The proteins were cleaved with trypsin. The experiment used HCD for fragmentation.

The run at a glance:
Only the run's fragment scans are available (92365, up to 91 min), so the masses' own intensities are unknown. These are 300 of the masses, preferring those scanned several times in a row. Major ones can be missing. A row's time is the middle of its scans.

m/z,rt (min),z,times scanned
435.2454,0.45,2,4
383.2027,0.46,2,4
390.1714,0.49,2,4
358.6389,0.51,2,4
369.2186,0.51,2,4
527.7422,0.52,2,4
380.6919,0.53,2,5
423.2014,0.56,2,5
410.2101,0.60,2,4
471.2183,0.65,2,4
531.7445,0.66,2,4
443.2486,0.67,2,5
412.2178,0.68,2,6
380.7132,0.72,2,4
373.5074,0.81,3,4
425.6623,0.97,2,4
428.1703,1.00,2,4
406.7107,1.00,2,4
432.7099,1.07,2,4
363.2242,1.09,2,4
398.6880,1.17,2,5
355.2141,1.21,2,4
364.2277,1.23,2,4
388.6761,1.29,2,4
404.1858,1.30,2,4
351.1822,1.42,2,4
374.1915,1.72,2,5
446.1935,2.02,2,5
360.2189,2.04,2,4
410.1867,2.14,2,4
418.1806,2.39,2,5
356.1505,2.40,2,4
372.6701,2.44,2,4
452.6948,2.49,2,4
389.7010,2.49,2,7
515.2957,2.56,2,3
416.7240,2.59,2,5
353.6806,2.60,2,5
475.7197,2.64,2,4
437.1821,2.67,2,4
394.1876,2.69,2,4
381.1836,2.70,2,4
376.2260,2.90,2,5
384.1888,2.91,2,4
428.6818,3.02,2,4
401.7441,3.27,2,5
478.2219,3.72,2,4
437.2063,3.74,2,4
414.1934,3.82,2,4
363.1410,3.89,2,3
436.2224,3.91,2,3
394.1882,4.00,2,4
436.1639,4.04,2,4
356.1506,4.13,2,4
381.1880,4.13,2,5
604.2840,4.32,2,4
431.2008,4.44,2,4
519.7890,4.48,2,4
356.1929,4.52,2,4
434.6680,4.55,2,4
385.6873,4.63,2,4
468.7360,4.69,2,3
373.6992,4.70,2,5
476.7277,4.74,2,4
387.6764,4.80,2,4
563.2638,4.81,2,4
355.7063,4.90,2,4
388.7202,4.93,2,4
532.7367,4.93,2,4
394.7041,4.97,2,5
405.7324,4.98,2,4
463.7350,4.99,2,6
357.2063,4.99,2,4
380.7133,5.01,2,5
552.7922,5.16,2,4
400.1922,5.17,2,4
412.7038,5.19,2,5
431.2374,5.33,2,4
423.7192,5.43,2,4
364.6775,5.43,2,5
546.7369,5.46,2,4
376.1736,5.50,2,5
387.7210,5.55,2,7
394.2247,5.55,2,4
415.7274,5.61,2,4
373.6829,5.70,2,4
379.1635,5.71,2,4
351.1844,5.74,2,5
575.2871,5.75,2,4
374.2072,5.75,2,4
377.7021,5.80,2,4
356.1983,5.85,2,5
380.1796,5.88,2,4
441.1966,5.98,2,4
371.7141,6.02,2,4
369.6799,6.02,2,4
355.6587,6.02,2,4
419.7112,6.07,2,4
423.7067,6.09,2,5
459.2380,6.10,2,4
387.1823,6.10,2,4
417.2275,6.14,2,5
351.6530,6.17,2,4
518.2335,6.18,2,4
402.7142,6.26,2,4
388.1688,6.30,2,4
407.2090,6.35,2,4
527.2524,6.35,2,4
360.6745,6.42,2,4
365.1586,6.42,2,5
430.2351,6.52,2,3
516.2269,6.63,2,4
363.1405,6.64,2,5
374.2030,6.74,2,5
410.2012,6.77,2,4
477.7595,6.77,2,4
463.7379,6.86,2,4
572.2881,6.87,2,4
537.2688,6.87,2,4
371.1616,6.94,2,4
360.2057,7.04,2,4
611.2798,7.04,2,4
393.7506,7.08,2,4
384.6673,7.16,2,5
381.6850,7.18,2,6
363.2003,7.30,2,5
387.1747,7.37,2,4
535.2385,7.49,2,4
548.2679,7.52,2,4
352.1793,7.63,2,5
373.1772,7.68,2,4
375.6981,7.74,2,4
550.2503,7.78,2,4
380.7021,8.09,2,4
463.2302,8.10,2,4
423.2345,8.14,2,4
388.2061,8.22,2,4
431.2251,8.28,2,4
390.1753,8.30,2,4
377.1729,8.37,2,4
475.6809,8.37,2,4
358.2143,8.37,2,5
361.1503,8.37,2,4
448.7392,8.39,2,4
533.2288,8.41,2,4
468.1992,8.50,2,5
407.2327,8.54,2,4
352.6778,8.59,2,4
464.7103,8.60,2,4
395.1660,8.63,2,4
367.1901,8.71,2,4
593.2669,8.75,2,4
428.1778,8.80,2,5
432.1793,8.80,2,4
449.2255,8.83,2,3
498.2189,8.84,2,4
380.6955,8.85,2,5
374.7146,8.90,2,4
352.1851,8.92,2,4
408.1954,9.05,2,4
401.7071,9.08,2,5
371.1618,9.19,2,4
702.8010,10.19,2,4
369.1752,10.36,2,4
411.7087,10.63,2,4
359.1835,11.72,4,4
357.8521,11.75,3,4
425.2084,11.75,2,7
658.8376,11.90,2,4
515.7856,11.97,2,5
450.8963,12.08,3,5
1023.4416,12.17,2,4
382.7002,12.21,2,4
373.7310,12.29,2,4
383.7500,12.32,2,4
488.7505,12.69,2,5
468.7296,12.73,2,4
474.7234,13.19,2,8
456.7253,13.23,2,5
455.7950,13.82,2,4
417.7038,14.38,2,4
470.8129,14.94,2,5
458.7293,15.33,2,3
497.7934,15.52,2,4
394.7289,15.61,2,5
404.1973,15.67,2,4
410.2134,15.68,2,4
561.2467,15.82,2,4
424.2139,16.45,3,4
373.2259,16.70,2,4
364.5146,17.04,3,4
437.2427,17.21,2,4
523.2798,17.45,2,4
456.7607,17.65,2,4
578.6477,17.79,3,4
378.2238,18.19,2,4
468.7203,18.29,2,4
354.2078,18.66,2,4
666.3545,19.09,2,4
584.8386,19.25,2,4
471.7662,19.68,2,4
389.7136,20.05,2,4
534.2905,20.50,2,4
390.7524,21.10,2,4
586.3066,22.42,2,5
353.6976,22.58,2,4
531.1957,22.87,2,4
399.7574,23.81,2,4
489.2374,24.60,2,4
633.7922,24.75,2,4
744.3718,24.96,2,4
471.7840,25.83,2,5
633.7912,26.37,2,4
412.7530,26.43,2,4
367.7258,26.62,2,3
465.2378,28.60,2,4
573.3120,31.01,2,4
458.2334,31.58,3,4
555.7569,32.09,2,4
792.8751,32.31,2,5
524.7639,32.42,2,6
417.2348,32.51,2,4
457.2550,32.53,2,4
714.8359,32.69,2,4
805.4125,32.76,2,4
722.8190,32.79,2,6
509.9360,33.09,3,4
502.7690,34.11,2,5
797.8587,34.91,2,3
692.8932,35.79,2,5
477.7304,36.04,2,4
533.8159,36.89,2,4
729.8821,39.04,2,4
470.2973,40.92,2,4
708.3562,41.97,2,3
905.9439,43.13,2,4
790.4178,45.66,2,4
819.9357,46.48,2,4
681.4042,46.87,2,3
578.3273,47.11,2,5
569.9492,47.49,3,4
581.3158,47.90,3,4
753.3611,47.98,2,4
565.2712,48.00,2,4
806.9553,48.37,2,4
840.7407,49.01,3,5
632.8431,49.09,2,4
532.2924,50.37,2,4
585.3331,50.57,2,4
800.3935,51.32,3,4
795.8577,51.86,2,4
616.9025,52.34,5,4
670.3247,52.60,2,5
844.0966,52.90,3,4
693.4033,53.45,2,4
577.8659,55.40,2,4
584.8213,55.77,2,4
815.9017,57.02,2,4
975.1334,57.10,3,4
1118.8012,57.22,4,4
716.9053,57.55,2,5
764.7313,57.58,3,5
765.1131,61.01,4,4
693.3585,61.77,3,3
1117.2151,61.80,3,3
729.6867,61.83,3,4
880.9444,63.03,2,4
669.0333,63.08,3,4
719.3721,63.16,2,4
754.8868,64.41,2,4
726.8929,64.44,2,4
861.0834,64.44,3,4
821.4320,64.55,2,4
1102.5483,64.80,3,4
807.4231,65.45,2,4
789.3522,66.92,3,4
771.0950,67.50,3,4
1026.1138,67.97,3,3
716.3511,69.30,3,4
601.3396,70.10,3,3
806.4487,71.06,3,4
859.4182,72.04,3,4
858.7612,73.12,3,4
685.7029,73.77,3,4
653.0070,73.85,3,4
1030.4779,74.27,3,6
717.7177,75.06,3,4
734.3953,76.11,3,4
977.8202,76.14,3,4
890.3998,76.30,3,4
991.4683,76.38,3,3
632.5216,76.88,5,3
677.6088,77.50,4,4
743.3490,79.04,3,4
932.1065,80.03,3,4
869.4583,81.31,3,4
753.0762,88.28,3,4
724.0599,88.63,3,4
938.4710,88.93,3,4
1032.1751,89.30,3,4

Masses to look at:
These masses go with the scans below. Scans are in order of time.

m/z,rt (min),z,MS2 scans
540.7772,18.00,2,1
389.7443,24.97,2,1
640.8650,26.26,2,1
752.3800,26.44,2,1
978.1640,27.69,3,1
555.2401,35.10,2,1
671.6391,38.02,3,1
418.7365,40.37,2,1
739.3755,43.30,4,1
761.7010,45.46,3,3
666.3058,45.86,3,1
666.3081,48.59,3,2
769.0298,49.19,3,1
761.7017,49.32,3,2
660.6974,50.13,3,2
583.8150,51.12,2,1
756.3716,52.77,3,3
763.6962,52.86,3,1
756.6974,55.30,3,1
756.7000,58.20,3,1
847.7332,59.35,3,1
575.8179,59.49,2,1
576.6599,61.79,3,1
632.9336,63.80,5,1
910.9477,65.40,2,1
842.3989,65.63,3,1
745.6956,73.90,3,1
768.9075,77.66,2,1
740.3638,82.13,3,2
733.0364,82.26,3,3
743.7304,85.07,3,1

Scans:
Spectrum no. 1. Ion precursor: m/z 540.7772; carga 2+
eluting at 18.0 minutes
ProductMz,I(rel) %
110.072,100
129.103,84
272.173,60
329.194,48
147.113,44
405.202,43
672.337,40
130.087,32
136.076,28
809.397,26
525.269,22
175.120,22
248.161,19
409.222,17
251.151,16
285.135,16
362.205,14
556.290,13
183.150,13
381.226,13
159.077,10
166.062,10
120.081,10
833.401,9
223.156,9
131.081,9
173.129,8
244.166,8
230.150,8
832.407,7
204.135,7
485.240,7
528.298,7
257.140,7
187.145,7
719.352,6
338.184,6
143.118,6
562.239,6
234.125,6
Identified fragments: {"H immonium": 110.072, "y1-H2O": 129.103, "y1": 147.113, "y6^2": 405.202, "y5": 672.337, "y1-NH3": 130.087, "Y immonium": 136.076, "y6": 809.397, "y4": 525.269, "y2": 248.161, "b4": 409.222, "internal-LH": 251.151, "internal-HF": 285.135, "y3": 362.205, "b5": 556.290, "a4": 381.226, "b2": 159.077, "F immonium": 120.081, "b7": 833.401, "internal-LH-CO": 223.156, "a2": 131.081, "a3": 244.166, "y2-H2O": 230.150, "a5": 528.298, "internal-HF-CO": 257.140, "b6": 719.352, "internal-SLH": 338.184}
Matches:
  ASLHFYNTK | confident, 99%

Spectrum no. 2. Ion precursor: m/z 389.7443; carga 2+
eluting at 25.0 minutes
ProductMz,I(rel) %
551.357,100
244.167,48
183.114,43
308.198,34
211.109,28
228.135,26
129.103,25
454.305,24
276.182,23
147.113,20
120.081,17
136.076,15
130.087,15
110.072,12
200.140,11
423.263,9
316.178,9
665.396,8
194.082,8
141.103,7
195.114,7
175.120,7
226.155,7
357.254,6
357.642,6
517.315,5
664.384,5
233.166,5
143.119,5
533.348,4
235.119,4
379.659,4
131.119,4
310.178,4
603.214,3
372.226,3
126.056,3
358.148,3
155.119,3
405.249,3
Identified fragments: {"y5": 551.357, "y2": 244.167, "internal-PPL": 308.198, "b2-NH3": 211.109, "b2": 228.135, "y1-H2O": 129.103, "y4": 454.305, "y5^2": 276.182, "y1": 147.113, "y1-NH3": 130.087, "a2": 200.140, "y6": 665.396, "internal-PP": 195.114, "y2-H2O": 226.155, "y3": 357.254, "b5-H2O": 517.315, "internal-PPLP": 405.249}
Matches:
  LNPPLPK | confident, 99%

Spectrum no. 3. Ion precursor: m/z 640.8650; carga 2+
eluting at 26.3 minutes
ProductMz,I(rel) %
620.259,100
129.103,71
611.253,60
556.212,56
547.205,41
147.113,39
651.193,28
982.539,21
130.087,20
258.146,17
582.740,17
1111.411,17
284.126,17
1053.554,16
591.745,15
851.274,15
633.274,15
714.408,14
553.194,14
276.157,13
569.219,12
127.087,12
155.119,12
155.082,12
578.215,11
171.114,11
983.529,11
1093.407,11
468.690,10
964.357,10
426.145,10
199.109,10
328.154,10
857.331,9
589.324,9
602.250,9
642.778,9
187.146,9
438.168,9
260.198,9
Identified fragments: {"y1-H2O": 129.103, "y1": 147.113, "y1-NH3": 130.087, "y10": 1053.554, "y6": 714.408, "y2": 260.198}
Matches:
  KVAPGNPIEDLK | fairly confident, 90%

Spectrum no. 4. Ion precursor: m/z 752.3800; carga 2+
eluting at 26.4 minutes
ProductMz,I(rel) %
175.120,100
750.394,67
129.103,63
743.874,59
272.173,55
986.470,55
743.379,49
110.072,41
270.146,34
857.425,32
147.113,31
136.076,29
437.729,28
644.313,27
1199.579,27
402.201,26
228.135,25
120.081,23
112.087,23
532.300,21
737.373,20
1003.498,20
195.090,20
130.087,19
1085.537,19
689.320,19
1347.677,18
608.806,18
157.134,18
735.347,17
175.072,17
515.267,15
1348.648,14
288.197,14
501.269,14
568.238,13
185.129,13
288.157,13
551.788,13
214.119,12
Identified fragments: {"y1": 175.120, "parent-NH3^2": 743.874, "y8-NH3": 986.470, "parent-H2O^2": 743.379, "b3-H2O": 270.146, "y7-NH3": 857.425, "y7^2": 437.729, "y5-NH3": 644.313, "y10-NH3": 1199.579, "b4": 402.201, "internal-IN": 228.135, "R-NH3 immonium": 112.087, "y4": 532.300, "y8": 1003.498, "y9-NH3": 1085.537, "y10^2": 608.806, "b2": 175.072, "y4-NH3": 515.267, "b5": 501.269, "b3": 288.157, "y9^2": 551.788, "internal-NV": 214.119}
Matches:
  SSINVENVESNRR | confident, 99%

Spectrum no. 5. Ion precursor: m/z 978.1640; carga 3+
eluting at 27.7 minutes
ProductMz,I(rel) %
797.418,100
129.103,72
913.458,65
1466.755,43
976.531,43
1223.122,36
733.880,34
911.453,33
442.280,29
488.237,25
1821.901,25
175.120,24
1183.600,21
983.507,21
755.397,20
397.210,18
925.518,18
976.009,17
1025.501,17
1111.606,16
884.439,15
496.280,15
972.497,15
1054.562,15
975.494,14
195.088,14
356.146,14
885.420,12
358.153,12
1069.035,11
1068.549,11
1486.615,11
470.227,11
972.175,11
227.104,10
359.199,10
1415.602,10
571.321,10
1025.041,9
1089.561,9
Identified fragments: {"y7": 797.418, "b13": 1466.755, "y22^2": 1223.122, "b13^2": 733.880, "y16^2": 911.453, "y4": 442.280, "b4": 488.237, "y16": 1821.901, "y1": 175.120, "y10": 1183.600, "b9": 983.507, "b7": 755.397, "internal-EPAV": 397.210, "y8": 925.518, "b10": 1111.606, "b8": 884.439, "internal-PAVEV": 496.280, "parent-NH3^3": 972.497, "y9": 1054.562, "y17^2": 975.494, "internal-EEP": 356.146, "b19^2": 1068.549, "b4-H2O": 470.227, "parent-H2O^3": 972.175, "internal-EP": 227.104, "b3": 359.199, "y5": 571.321, "y18^2": 1025.041, "y19^2": 1089.561}
Matches:
  KTEEPAVEVKPEEPSVEEKPEEPAVR | confident, 99%

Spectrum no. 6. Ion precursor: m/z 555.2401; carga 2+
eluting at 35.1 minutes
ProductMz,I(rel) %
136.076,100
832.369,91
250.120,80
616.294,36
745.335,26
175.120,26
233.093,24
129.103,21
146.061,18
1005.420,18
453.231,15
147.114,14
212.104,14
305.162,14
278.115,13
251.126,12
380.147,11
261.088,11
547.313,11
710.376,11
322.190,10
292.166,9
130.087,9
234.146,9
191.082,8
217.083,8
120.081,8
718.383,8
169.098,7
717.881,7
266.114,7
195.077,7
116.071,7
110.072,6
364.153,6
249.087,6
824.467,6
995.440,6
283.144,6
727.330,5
Identified fragments: {"Y immonium": 136.076, "y6": 832.369, "a2": 250.120, "y4": 616.294, "y5": 745.335, "y1": 175.120, "y3": 453.231, "y2-NH3": 305.162, "b2": 278.115, "internal-YSE": 380.147, "b2-NH3": 261.088, "y2": 322.190, "internal-SE": 217.083, "F immonium": 120.081, "y7": 995.440, "y5-H2O": 727.330}
Matches:
  NYSEYMFR | confident, 99%

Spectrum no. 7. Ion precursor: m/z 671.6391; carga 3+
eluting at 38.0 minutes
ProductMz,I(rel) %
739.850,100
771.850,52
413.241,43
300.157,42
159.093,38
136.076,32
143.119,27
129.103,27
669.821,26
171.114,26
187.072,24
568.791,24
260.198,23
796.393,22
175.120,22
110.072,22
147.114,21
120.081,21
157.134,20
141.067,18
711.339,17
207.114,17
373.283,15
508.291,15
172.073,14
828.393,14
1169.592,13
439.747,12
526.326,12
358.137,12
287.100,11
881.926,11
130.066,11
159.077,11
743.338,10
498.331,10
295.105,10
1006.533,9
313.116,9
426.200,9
Identified fragments: {"y13-CH4SO^2": 739.850, "y13^2": 771.850, "y11^2": 669.821, "b2": 187.072, "y9^2": 568.791, "y14-CH4SO^2": 796.393, "y1": 175.120, "F immonium": 120.081, "y12-CH4SO^2": 711.339, "y4": 508.291, "y14^2": 828.393, "y7^2": 439.747, "b4": 358.137, "internal-DGN": 287.100, "a2": 159.077, "y12^2": 743.338}
Matches:
  ADGNLGM(ox)SDEEVRDFVSR | leaning, 75%

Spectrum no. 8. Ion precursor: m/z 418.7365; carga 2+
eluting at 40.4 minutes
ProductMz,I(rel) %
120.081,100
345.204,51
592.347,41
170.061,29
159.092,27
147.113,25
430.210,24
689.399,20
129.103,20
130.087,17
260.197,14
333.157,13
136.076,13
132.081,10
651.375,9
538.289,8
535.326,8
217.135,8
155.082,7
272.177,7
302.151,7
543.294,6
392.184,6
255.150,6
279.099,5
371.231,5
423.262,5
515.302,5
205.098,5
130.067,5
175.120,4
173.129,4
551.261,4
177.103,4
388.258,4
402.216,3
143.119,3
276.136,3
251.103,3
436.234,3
Identified fragments: {"F immonium": 120.081, "y6^2": 345.204, "y5": 592.347, "y1": 147.113, "internal-PGFQ": 430.210, "y6": 689.399, "y1-H2O": 129.103, "y1-NH3": 130.087, "y2": 260.197, "internal-GFQ": 333.157, "y4": 535.326, "a2": 217.135, "internal-PG": 155.082, "b3": 302.151, "internal-PGFQI": 543.294, "y3-NH3": 371.231, "internal-GF": 205.098, "internal-GF-CO": 177.103, "y3": 388.258, "internal-FQ": 276.136}
Matches:
  FPGFQIK | confident, 99%

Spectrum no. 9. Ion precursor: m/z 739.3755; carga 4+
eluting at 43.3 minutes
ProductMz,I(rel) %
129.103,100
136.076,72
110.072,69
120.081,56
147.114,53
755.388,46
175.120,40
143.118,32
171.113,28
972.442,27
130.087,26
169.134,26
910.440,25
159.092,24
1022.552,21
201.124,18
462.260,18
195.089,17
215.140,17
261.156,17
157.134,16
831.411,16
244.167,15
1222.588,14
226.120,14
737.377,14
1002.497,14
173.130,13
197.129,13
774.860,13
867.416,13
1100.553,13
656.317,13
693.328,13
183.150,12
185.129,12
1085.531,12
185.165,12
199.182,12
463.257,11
Identified fragments: no ion series assigned
Matches: no confident match

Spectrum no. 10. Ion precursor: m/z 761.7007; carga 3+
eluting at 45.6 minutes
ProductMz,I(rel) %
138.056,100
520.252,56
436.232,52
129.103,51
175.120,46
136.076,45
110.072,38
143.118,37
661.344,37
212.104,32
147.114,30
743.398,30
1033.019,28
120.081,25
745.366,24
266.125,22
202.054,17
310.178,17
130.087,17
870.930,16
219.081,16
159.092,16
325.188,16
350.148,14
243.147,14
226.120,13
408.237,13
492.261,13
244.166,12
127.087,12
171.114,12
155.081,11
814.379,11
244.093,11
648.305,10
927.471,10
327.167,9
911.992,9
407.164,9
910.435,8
Identified fragments: {"y1-H2O": 129.103, "Y immonium": 136.076, "y1": 147.114, "y19^2": 1033.019, "F immonium": 120.081, "y2": 310.178, "y1-NH3": 130.087, "y16^2": 870.930, "b2": 219.081, "internal-PNI": 325.188, "b2-CH4SO": 155.081, "y15^2": 814.379, "internal-ADG": 244.093, "y17^2": 927.471, "y9": 910.435}
Matches:
  AM(ox)PNILMFRPADGNETAGAYK | fairly confident, 90%

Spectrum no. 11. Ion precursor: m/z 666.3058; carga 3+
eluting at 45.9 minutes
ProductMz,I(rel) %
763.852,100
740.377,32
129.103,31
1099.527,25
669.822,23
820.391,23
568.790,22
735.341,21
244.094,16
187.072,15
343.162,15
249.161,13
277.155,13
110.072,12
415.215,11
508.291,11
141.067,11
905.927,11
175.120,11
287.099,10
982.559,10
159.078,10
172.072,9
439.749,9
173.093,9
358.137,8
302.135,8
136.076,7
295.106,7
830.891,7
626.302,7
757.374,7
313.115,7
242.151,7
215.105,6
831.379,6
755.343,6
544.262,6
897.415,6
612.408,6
Identified fragments: {"y13^2": 763.852, "y11^2": 669.822, "y14^2": 820.391, "y9^2": 568.790, "y12^2": 735.341, "b3": 244.094, "b2": 187.072, "y4": 508.291, "y16^2": 905.927, "y1": 175.120, "internal-DGN": 287.099, "a2": 159.078, "internal-GN": 172.072, "y7^2": 439.749, "b4": 358.137, "y10^2": 626.302, "y13-NH3^2": 755.343, "y16-NH3^2": 897.415}
Matches:
  ADGNLGMSDEEVRDFVSR | leaning, 75%

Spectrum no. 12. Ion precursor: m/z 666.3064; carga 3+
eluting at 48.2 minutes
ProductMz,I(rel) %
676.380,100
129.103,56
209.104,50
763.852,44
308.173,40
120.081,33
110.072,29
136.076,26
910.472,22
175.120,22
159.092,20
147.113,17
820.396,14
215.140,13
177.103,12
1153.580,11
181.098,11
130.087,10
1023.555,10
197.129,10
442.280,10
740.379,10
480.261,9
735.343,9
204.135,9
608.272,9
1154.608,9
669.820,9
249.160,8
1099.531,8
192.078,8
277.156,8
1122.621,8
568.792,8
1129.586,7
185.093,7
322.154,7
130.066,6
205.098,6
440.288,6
Identified fragments: {"y13^2": 763.852, "F immonium": 120.081, "y1": 175.120, "y14^2": 820.396, "y12^2": 735.343, "y11^2": 669.820, "y9^2": 568.792}
Matches:
  ADGNLGMSDEEVRDFVSR | tentative, 40%

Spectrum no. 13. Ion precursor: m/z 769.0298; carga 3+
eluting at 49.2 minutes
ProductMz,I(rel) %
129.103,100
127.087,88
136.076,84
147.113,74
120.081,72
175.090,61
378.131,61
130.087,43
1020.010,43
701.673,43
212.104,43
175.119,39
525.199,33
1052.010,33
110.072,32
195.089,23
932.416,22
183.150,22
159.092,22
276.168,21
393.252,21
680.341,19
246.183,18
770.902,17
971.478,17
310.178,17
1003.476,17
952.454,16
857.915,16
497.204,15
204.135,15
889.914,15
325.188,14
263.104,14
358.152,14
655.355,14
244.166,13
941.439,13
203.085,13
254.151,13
Identified fragments: {"y1-H2O": 129.103, "Y immonium": 136.076, "y1": 147.113, "F immonium": 120.081, "a2": 175.090, "y1-NH3": 130.087, "y19-CH4SO^2": 1020.010, "y19^3": 701.673, "y19^2": 1052.010, "y9": 932.416, "y18-CH4SO^2": 971.478, "y2": 310.178, "y18^2": 1003.476, "y16-CH4SO^2": 857.915, "y16^2": 889.914, "internal-PNI": 325.188, "b2": 203.085}
Matches:
  AMPNILM(ox)FRPADGNETAGAYK and a sodium ion in place of a proton (+21.982 Da), position not fixed by the fragments | doubtful, 35%

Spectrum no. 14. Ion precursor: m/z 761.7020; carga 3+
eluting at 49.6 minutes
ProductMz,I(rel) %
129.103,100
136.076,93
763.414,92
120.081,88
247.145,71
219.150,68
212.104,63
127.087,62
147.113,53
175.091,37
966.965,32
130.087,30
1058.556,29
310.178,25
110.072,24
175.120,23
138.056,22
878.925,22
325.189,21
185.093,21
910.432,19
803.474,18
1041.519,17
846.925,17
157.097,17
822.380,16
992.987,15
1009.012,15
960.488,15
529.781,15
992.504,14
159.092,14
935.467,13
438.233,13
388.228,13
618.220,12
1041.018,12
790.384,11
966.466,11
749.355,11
Same precursor as scan 10, but 4 min later. A modification may sit on another residue here, which would move the fragments between the two sites. Recurring here: scan 10's y1, y2 and y9.
Identified fragments: {"y1-H2O": 129.103, "Y immonium": 136.076, "F immonium": 120.081, "y1": 147.113, "a2": 175.091, "y1-NH3": 130.087, "y2": 310.178, "y16^2": 878.925, "internal-PNI": 325.189, "y9": 910.432, "y19^2 13C": 1041.519, "y16-CH4SO^2": 846.925, "y15^2": 822.380, "y19-CH4SO^2": 1009.012, "y17^2": 935.467, "y4": 438.233, "y19^2": 1041.018, "y15-CH4SO^2": 790.384}
Matches:
  AMPNILM(ox)FRPADGNETAGAYK | fairly confident, 90%

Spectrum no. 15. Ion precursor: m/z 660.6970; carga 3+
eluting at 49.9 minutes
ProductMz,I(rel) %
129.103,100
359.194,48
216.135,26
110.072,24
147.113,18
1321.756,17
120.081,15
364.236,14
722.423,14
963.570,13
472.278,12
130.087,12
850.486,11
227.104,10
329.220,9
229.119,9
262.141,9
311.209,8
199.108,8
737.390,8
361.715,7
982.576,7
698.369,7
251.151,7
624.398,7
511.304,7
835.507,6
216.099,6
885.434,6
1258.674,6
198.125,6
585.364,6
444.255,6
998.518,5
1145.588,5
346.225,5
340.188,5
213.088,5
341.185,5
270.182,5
Identified fragments: {"y1-H2O": 129.103, "y3": 359.194, "b2": 216.135, "H immonium": 110.072, "y1": 147.113, "y11": 1321.756, "F immonium": 120.081, "internal-IHI": 364.236, "y6": 722.423, "y4": 472.278, "y1-NH3": 130.087, "internal-PE": 227.104, "b3": 329.220, "internal-LD": 229.119, "y2": 262.141, "b3-H2O": 311.209, "b2-NH3": 199.108, "y6^2": 361.715, "y8": 982.576, "b12^2": 698.369, "internal-IH": 251.151, "internal-LFIH": 511.304, "y7": 835.507, "internal-SQ": 216.099, "b8": 885.434, "b11": 1258.674, "b2-H2O": 198.125, "y5": 585.364, "b9": 998.518, "b10": 1145.588, "internal-PEL": 340.188, "internal-PN(deam)": 213.088, "y3-H2O": 341.185}
Matches:
  SKLDSQPELFIHIIPN(deam)K | confident, 99%

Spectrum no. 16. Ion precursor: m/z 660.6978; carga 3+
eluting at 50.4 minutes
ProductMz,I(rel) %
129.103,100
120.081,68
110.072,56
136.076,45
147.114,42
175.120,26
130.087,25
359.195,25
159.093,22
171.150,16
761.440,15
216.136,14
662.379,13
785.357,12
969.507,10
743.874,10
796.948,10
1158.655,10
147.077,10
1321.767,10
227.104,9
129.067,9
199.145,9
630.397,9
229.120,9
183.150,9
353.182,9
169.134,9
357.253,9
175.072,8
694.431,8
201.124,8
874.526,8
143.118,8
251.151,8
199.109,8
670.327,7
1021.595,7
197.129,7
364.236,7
Identified fragments: {"y1-H2O": 129.103, "F immonium": 120.081, "H immonium": 110.072, "y1": 147.114, "y1-NH3": 130.087, "y3": 359.195, "b2": 216.136, "y11": 1321.767, "b2-NH3": 199.109, "internal-IHI": 364.236}
Matches:
  SKLDSQPELFIHIIPN(deam)K | tentative, 40%

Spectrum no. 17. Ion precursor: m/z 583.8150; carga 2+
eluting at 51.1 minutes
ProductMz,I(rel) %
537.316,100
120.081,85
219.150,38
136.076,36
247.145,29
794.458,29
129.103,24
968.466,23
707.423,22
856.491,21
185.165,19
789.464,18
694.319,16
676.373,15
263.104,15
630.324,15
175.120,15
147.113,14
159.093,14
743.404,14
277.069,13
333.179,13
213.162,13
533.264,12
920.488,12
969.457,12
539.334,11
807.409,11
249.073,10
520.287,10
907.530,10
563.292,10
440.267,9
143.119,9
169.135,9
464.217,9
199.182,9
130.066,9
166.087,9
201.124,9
Identified fragments: {"F immonium": 120.081, "a2": 219.150, "b2": 247.145, "y8-CH4SO": 856.491, "y6": 694.319, "y6-CH4SO": 630.324, "y1": 175.120, "y7-CH4SO": 743.404, "y8": 920.488, "y7": 807.409}
Matches:
  FVLLSDGLM(ox)R | fairly confident, 90%

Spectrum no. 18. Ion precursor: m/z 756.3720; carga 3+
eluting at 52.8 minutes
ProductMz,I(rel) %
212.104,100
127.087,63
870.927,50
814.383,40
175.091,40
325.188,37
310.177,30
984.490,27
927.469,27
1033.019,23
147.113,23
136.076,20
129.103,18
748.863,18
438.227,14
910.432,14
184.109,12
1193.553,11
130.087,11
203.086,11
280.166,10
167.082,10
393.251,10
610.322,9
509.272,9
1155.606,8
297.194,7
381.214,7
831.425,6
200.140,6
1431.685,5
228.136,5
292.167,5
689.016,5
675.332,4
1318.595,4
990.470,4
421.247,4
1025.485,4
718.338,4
Relative to scan 10, the neutral mass is about 15.99 Da lighter. The peaks in common include that scan's y1, y2, y9, y15^2, y16^2, y17^2 and y19^2.
Identified fragments: {"internal-PN": 212.104, "y16^2": 870.927, "y15^2": 814.383, "a2": 175.091, "internal-PNI": 325.188, "y2": 310.177, "y18^2": 984.490, "y17^2": 927.469, "y19^2": 1033.019, "y1": 147.113, "Y immonium": 136.076, "y1-H2O": 129.103, "y14^2": 748.863, "y9": 910.432, "internal-PN-CO": 184.109, "y12": 1193.553, "y1-NH3": 130.087, "b2": 203.086, "y6": 610.322, "y5": 509.272, "y3": 381.214, "internal-NI-CO": 200.140, "internal-NI": 228.136, "y2-H2O": 292.167, "y19^3": 689.016, "y13^2": 675.332}
Matches:
  AMPNILMFRPADGNETAGAYK | confident, 99%

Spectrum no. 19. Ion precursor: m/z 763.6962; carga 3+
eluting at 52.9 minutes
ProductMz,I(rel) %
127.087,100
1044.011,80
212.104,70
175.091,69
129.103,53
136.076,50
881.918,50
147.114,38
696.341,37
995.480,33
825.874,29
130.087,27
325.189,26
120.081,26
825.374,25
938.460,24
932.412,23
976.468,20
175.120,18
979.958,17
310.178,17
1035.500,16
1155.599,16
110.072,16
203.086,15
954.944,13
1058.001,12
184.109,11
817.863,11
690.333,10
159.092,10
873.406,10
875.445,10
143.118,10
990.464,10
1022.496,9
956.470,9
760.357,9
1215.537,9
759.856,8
Compared with scan 18, the neutral mass is about 21.97 Da heavier. Recurring here: scan 18's b2, y1 and y2. Shifted by that mass, divided by the ion's charge: scan 18's y9 to 932.412, y12 to 1215.537, y14^2 to 759.856, y15^2 to 825.374, y16^2 to 881.918.
Identified fragments: {"y19^2": 1044.011, "internal-PN": 212.104, "a2": 175.091, "y1-H2O": 129.103, "Y immonium": 136.076, "y16^2": 881.918, "y1": 147.114, "y19^3": 696.341, "y18^2": 995.480, "y15^2 13C": 825.874, "y1-NH3": 130.087, "internal-PNI": 325.189, "F immonium": 120.081, "y15^2": 825.374, "y17^2": 938.460, "y9": 932.412, "y2": 310.178, "y19-NH3^2": 1035.500, "b2": 203.086, "b18^2": 954.944, "internal-PN-CO": 184.109, "y16-NH3^2": 873.406, "b19^2": 990.464, "y14^2 13C": 760.357, "y12": 1215.537, "y14^2": 759.856}
Matches:
  AMPNILMFRPADGNETAGAYK plus a sodium ion in place of a proton (+21.982 Da), site not determined | fairly confident, 90%

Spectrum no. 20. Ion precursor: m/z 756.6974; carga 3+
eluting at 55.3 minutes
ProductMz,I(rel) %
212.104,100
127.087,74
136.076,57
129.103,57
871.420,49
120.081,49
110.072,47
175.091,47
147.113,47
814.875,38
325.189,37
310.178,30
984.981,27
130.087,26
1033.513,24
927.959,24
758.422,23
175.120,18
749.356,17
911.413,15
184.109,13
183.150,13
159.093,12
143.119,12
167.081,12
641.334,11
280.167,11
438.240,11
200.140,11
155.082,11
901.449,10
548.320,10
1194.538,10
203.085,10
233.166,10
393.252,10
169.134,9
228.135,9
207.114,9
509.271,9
Compared with scan 18, this peptide measures about 0.98 Da heavier. Recurring here: scan 18's b2, y1, y2 and y5. Shifted by that mass, divided by the ion's charge: scan 18's y9 to 911.413, y12 to 1194.538, y14^2 to 749.356, y15^2 to 814.875, y16^2 to 871.420.
Identified fragments: {"internal-PN": 212.104, "Y immonium": 136.076, "y1-H2O": 129.103, "y16^2": 871.420, "F immonium": 120.081, "a2": 175.091, "y1": 147.113, "y15^2": 814.875, "internal-PNI": 325.189, "y2": 310.178, "y18^2": 984.981, "y1-NH3": 130.087, "y19^2": 1033.513, "y17^2": 927.959, "y14^2": 749.356, "y9": 911.413, "internal-PN-CO": 184.109, "y4": 438.240, "internal-NI-CO": 200.140, "y12": 1194.538, "b2": 203.085, "internal-NI": 228.135, "y5": 509.271}
Matches:
  AMPNILMFRPADGN(deam)ETAGAYK | fairly confident, 90%

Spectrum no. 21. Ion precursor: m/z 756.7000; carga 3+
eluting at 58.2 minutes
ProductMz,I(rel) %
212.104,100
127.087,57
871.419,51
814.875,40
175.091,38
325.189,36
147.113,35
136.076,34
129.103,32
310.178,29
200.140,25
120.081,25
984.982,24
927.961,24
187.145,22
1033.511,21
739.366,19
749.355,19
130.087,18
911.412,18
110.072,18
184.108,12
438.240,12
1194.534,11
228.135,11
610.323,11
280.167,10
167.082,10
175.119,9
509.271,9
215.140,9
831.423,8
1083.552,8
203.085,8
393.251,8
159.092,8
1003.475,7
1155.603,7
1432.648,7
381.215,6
Same precursor as scan 20, but 3 min later. Recurring here: scan 20's y9, y12, y14^2, y15^2, y16^2, y17^2, y18^2 and y19^2.
Identified fragments: {"internal-PN": 212.104, "y16^2": 871.419, "y15^2": 814.875, "a2": 175.091, "internal-PNI": 325.189, "y1": 147.113, "Y immonium": 136.076, "y1-H2O": 129.103, "y2": 310.178, "internal-NI-CO": 200.140, "F immonium": 120.081, "y18^2": 984.982, "y17^2": 927.961, "y19^2": 1033.511, "y7": 739.366, "y14^2": 749.355, "y1-NH3": 130.087, "y9": 911.412, "internal-PN-CO": 184.108, "y4": 438.240, "y12": 1194.534, "internal-NI": 228.135, "y6": 610.323, "y5": 509.271, "b2": 203.085, "y3": 381.215}
Matches:
  AMPNILMFRPADGN(deam)ETAGAYK | confident, 98%

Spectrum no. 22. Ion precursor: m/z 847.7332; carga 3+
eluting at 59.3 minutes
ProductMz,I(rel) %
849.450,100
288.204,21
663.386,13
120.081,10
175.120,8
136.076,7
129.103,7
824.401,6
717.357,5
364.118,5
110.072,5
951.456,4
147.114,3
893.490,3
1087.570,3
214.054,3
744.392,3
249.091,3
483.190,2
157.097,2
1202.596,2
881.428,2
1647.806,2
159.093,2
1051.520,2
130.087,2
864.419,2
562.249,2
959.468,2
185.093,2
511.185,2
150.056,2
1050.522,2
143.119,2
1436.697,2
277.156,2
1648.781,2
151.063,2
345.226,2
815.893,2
Identified fragments: {"y2": 288.204, "F immonium": 120.081, "y1": 175.120, "Y immonium": 136.076, "y15^2": 824.401, "b3": 364.118, "H immonium": 110.072, "y8": 893.490, "y10": 1087.570, "b2": 249.091, "a4": 483.190, "y11": 1202.596, "y16^2": 881.428, "y15": 1647.806, "y18^2": 959.468, "b2-CH4SO": 185.093, "b4": 511.185, "y13": 1436.697, "y3": 345.226, "y15-NH3^2": 815.893}
Matches:
  TM(ox)DFLGVNPNSFDGHGNYTIGLR | confident, 99%

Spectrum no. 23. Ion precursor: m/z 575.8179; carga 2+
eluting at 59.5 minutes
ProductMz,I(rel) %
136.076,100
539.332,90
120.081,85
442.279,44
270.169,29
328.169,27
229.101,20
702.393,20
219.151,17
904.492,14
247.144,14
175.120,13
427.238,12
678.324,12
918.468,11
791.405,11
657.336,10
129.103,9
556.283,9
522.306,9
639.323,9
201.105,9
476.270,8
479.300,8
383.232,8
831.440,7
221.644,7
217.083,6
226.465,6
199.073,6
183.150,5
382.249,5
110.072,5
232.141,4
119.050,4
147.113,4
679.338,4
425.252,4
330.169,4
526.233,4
Against scan 17, the neutral mass is about 15.99 Da lighter. Recurring here: scan 17's b2 and y1. Shifted by that mass: that scan's y6 to 678.324, y7 to 791.405, y8 to 904.492.
Identified fragments: {"F immonium": 120.081, "a2": 219.151, "y8": 904.492, "b2": 247.144, "y1": 175.120, "y6": 678.324, "y7": 791.405, "y4": 476.270}
Matches:
  FVLLSDGLMR | confident, 99%

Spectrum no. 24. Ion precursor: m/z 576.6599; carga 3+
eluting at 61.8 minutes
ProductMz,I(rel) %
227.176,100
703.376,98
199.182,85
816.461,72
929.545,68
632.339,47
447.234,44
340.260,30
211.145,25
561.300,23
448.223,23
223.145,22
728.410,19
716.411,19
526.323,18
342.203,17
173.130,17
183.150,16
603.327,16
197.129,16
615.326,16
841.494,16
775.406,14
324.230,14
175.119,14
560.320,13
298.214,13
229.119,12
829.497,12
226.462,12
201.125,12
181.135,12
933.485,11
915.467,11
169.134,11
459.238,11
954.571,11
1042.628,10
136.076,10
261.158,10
Identified fragments: {"y5": 447.234, "b3": 342.203, "y9": 775.406, "y1": 175.119, "y6": 560.320, "b2": 229.119, "a2": 201.125, "y11": 933.485, "y11-H2O": 915.467}
Matches:
  IDILVAGIGTGGTISGAGR | fairly confident, 90%

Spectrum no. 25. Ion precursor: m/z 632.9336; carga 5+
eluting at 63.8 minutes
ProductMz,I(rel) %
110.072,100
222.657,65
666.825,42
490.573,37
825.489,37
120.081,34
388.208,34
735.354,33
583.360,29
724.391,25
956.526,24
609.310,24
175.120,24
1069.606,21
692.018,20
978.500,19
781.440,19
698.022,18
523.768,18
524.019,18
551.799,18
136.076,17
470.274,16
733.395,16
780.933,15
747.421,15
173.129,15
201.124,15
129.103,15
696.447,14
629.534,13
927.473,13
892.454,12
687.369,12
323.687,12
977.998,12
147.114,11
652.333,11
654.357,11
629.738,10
Identified fragments: {"H immonium": 110.072, "y3^2": 222.657, "y11^2": 666.825, "y12^3": 490.573, "b7": 825.489, "y6^2": 388.208, "y12^2": 735.354, "b5": 583.360, "b13-H2O^2": 724.391, "b8": 956.526, "y10^2": 609.310, "y1": 175.120, "b9": 1069.606, "y17^2 13C": 978.500, "b14-H2O^2 13C": 781.440, "y18^3": 698.022, "y9^2": 551.799, "b4": 470.274, "b13^2": 733.395, "b14-H2O^2": 780.933, "internal-SL-CO": 173.129, "internal-SL": 201.124, "b6": 696.447, "parent-NH3^5": 629.534, "y16^2": 927.473, "y5^2": 323.687, "y17^2": 977.998, "y17^3": 652.333, "b11^2": 654.357, "parent-NH3^5 13C": 629.738}
Matches:
  RLAEIIEMIHTASLIHDDVLDESDIRR | confident, 99%

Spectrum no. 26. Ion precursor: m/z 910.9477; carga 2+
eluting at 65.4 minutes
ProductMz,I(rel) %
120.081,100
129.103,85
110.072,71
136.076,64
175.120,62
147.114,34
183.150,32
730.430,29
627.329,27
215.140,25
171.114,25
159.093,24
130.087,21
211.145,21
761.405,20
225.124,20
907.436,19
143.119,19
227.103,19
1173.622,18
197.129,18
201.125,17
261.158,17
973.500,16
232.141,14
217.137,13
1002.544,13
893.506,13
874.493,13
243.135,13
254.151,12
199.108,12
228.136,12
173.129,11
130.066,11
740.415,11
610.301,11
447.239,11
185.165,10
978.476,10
Identified fragments: {"y1": 175.120, "y10": 1173.622, "y8": 973.500, "a2": 217.137}
Matches:
  MLGSMQSIEEEVQALR | tentative, 60%

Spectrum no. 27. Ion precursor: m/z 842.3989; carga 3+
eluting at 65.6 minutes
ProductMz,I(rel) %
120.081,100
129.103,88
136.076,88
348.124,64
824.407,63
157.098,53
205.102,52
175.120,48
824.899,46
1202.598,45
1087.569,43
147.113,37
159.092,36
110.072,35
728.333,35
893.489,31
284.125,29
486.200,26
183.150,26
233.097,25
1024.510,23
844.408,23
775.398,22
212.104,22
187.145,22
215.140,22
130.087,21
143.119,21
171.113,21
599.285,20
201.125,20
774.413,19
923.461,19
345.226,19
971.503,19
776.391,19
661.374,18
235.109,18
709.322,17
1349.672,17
Relative to scan 22, the neutral mass is about 16.00 Da lighter. Recurring here: scan 22's y1, y3, y8, y10, y11 and y15^2. Moved by the same mass: scan 22's b3 to 348.124.
Identified fragments: {"F immonium": 120.081, "internal-GV-CO": 129.103, "Y immonium": 136.076, "b3": 348.124, "y15^2": 824.407, "internal-GV": 157.098, "a2": 205.102, "y1": 175.120, "y11": 1202.598, "y10": 1087.569, "H immonium": 110.072, "y8": 893.489, "b2": 233.097, "internal-NP": 212.104, "internal-TI-CO": 187.145, "internal-TI": 215.140, "internal-LG-CO": 143.119, "internal-LG": 171.113, "y3": 345.226, "internal-SF": 235.109, "y12": 1349.672}
Matches:
  TMDFLGVNPNSFDGHGNYTIGLR | fairly confident, 90%

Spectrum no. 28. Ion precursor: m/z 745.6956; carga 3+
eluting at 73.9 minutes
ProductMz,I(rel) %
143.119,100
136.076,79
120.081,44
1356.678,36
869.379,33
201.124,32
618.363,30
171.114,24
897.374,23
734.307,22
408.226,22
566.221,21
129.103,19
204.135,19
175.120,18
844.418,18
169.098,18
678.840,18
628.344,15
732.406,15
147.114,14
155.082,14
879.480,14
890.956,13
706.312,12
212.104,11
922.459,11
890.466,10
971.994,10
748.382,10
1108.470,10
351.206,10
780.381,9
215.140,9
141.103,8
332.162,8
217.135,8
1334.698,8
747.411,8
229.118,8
Identified fragments: no ion series assigned
Matches: unassigned

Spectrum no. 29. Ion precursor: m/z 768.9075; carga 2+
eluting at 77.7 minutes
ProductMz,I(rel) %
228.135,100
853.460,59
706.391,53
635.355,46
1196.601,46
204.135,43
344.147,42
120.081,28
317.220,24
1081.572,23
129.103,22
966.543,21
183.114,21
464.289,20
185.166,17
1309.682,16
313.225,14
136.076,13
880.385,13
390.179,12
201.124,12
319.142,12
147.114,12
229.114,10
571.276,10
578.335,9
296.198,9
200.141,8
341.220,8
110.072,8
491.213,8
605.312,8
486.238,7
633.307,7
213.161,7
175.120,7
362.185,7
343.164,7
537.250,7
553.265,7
Identified fragments: {"b3": 228.135, "y8": 853.460, "y7": 706.391, "y6": 635.355, "y11": 1196.601, "y2": 204.135, "internal-IDD": 344.147, "F immonium": 120.081, "y3": 317.220, "y10": 1081.572, "y1-H2O": 129.103, "y9": 966.543, "y4": 464.289, "internal-VI-CO": 185.166, "y12": 1309.682, "a4": 313.225, "internal-FAGN": 390.179, "internal-GNF": 319.142, "y1": 147.114, "b6": 571.276, "y5": 578.335, "a3": 200.141, "b4": 341.220, "internal-DDLF": 491.213, "internal-VI": 213.161, "b6-H2O": 553.265}
Matches:
  AGVIDDLFAGNFLGK | confident, 99%

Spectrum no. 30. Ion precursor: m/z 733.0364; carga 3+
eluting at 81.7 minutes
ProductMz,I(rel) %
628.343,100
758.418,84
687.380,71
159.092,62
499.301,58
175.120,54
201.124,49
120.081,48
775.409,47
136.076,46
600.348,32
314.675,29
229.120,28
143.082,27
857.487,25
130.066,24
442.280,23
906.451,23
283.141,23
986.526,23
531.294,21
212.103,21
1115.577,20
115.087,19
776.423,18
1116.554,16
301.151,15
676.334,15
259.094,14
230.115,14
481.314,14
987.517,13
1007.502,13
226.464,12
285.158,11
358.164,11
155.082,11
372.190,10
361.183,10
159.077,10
Identified fragments: {"y6": 628.343, "y1": 175.120, "a2": 201.124, "F immonium": 120.081, "b7": 775.409, "Y immonium": 136.076, "y6^2": 314.675, "b2": 229.120, "y8": 906.451, "y5": 531.294, "b6": 676.334, "y9": 1007.502, "internal-GNI": 285.158, "internal-PG": 155.082, "y3": 361.183, "internal-GT": 159.077}
Matches:
  DLYGNIVLSGGTTMFPGIADR | fairly confident, 90%

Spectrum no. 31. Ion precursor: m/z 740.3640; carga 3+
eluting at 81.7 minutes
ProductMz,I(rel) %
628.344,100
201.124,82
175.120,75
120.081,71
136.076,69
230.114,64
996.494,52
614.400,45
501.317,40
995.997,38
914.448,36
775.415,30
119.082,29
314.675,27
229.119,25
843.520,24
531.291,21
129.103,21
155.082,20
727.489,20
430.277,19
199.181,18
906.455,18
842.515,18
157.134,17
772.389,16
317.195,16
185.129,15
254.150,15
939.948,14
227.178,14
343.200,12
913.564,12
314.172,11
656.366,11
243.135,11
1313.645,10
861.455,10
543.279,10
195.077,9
Identified fragments: no ion series assigned
Matches: not identified

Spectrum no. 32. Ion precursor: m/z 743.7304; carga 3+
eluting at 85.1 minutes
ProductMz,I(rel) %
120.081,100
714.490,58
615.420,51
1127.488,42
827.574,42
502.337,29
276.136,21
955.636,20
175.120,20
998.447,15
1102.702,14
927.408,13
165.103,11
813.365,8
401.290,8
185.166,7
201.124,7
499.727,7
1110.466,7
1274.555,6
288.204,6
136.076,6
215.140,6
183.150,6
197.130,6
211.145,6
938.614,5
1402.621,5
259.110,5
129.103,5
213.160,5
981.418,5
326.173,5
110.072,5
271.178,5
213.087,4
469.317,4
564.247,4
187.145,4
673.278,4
Identified fragments: {"F immonium": 120.081, "y6": 714.490, "y5": 615.420, "b11": 1127.488, "y7": 827.574, "y4": 502.337, "internal-FQ": 276.136, "y8": 955.636, "y1": 175.120, "b10": 998.447, "y9": 1102.702, "b9": 927.408, "b8": 813.365, "y3": 401.290, "internal-LV-CO": 185.166, "b11-NH3": 1110.466, "b12": 1274.555, "y2": 288.204, "internal-LT": 215.140, "a2": 183.150, "internal-LT-H2O": 197.130, "b2": 211.145, "y8-NH3": 938.614, "b13": 1402.621, "internal-LV": 213.160, "b10-NH3": 981.418, "b3": 326.173, "y2-NH3": 271.178, "internal-PD": 213.087, "y8-H2O^2": 469.317, "internal-LT-CO": 187.145}
Matches:
  LPDPSSTDNAEFQLVLTIIR | confident, 98%

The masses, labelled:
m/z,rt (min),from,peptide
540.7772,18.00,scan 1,ASLHFYNTK
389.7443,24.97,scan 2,LNPPLPK
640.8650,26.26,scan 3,KVAPGNPIEDLK
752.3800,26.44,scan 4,SSINVENVESNRR
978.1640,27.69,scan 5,KTEEPAVEVKPEEPSVEEKPEEPAVR
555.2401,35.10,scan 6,NYSEYMFR
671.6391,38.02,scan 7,ADGNLGM(ox)SDEEVRDFVSR (uncertain)
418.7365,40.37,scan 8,FPGFQIK
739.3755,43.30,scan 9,unlabelled
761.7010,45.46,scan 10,AM(ox)PNILMFRPADGNETAGAYK
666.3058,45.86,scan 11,ADGNLGMSDEEVRDFVSR (uncertain)
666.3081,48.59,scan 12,ADGNLGMSDEEVRDFVSR (only a guess)
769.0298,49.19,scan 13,"AMPNILM(ox)FRPADGNETAGAYK, carrying a sodium ion in place of a proton (+21.982 Da) at an undetermined site (only a guess)"
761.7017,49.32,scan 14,AMPNILM(ox)FRPADGNETAGAYK
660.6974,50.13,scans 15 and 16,SKLDSQPELFIHIIPN(deam)K
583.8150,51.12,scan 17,FVLLSDGLM(ox)R
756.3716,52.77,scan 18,AMPNILMFRPADGNETAGAYK
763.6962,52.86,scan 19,AMPNILMFRPADGNETAGAYK + a sodium ion in place of a proton (+21.982 Da) (site open)
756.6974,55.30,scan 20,AMPNILMFRPADGN(deam)ETAGAYK
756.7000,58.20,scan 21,AMPNILMFRPADGN(deam)ETAGAYK
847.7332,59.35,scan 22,TM(ox)DFLGVNPNSFDGHGNYTIGLR
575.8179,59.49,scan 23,FVLLSDGLMR
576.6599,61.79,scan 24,IDILVAGIGTGGTISGAGR
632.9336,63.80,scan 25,RLAEIIEMIHTASLIHDDVLDESDIRR
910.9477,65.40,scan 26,MLGSMQSIEEEVQALR (uncertain)
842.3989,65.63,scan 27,TMDFLGVNPNSFDGHGNYTIGLR
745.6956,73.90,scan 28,unlabelled
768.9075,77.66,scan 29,AGVIDDLFAGNFLGK
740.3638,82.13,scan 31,unlabelled
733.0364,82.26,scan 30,DLYGNIVLSGGTTMFPGIADR
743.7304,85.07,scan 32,LPDPSSTDNAEFQLVLTIIR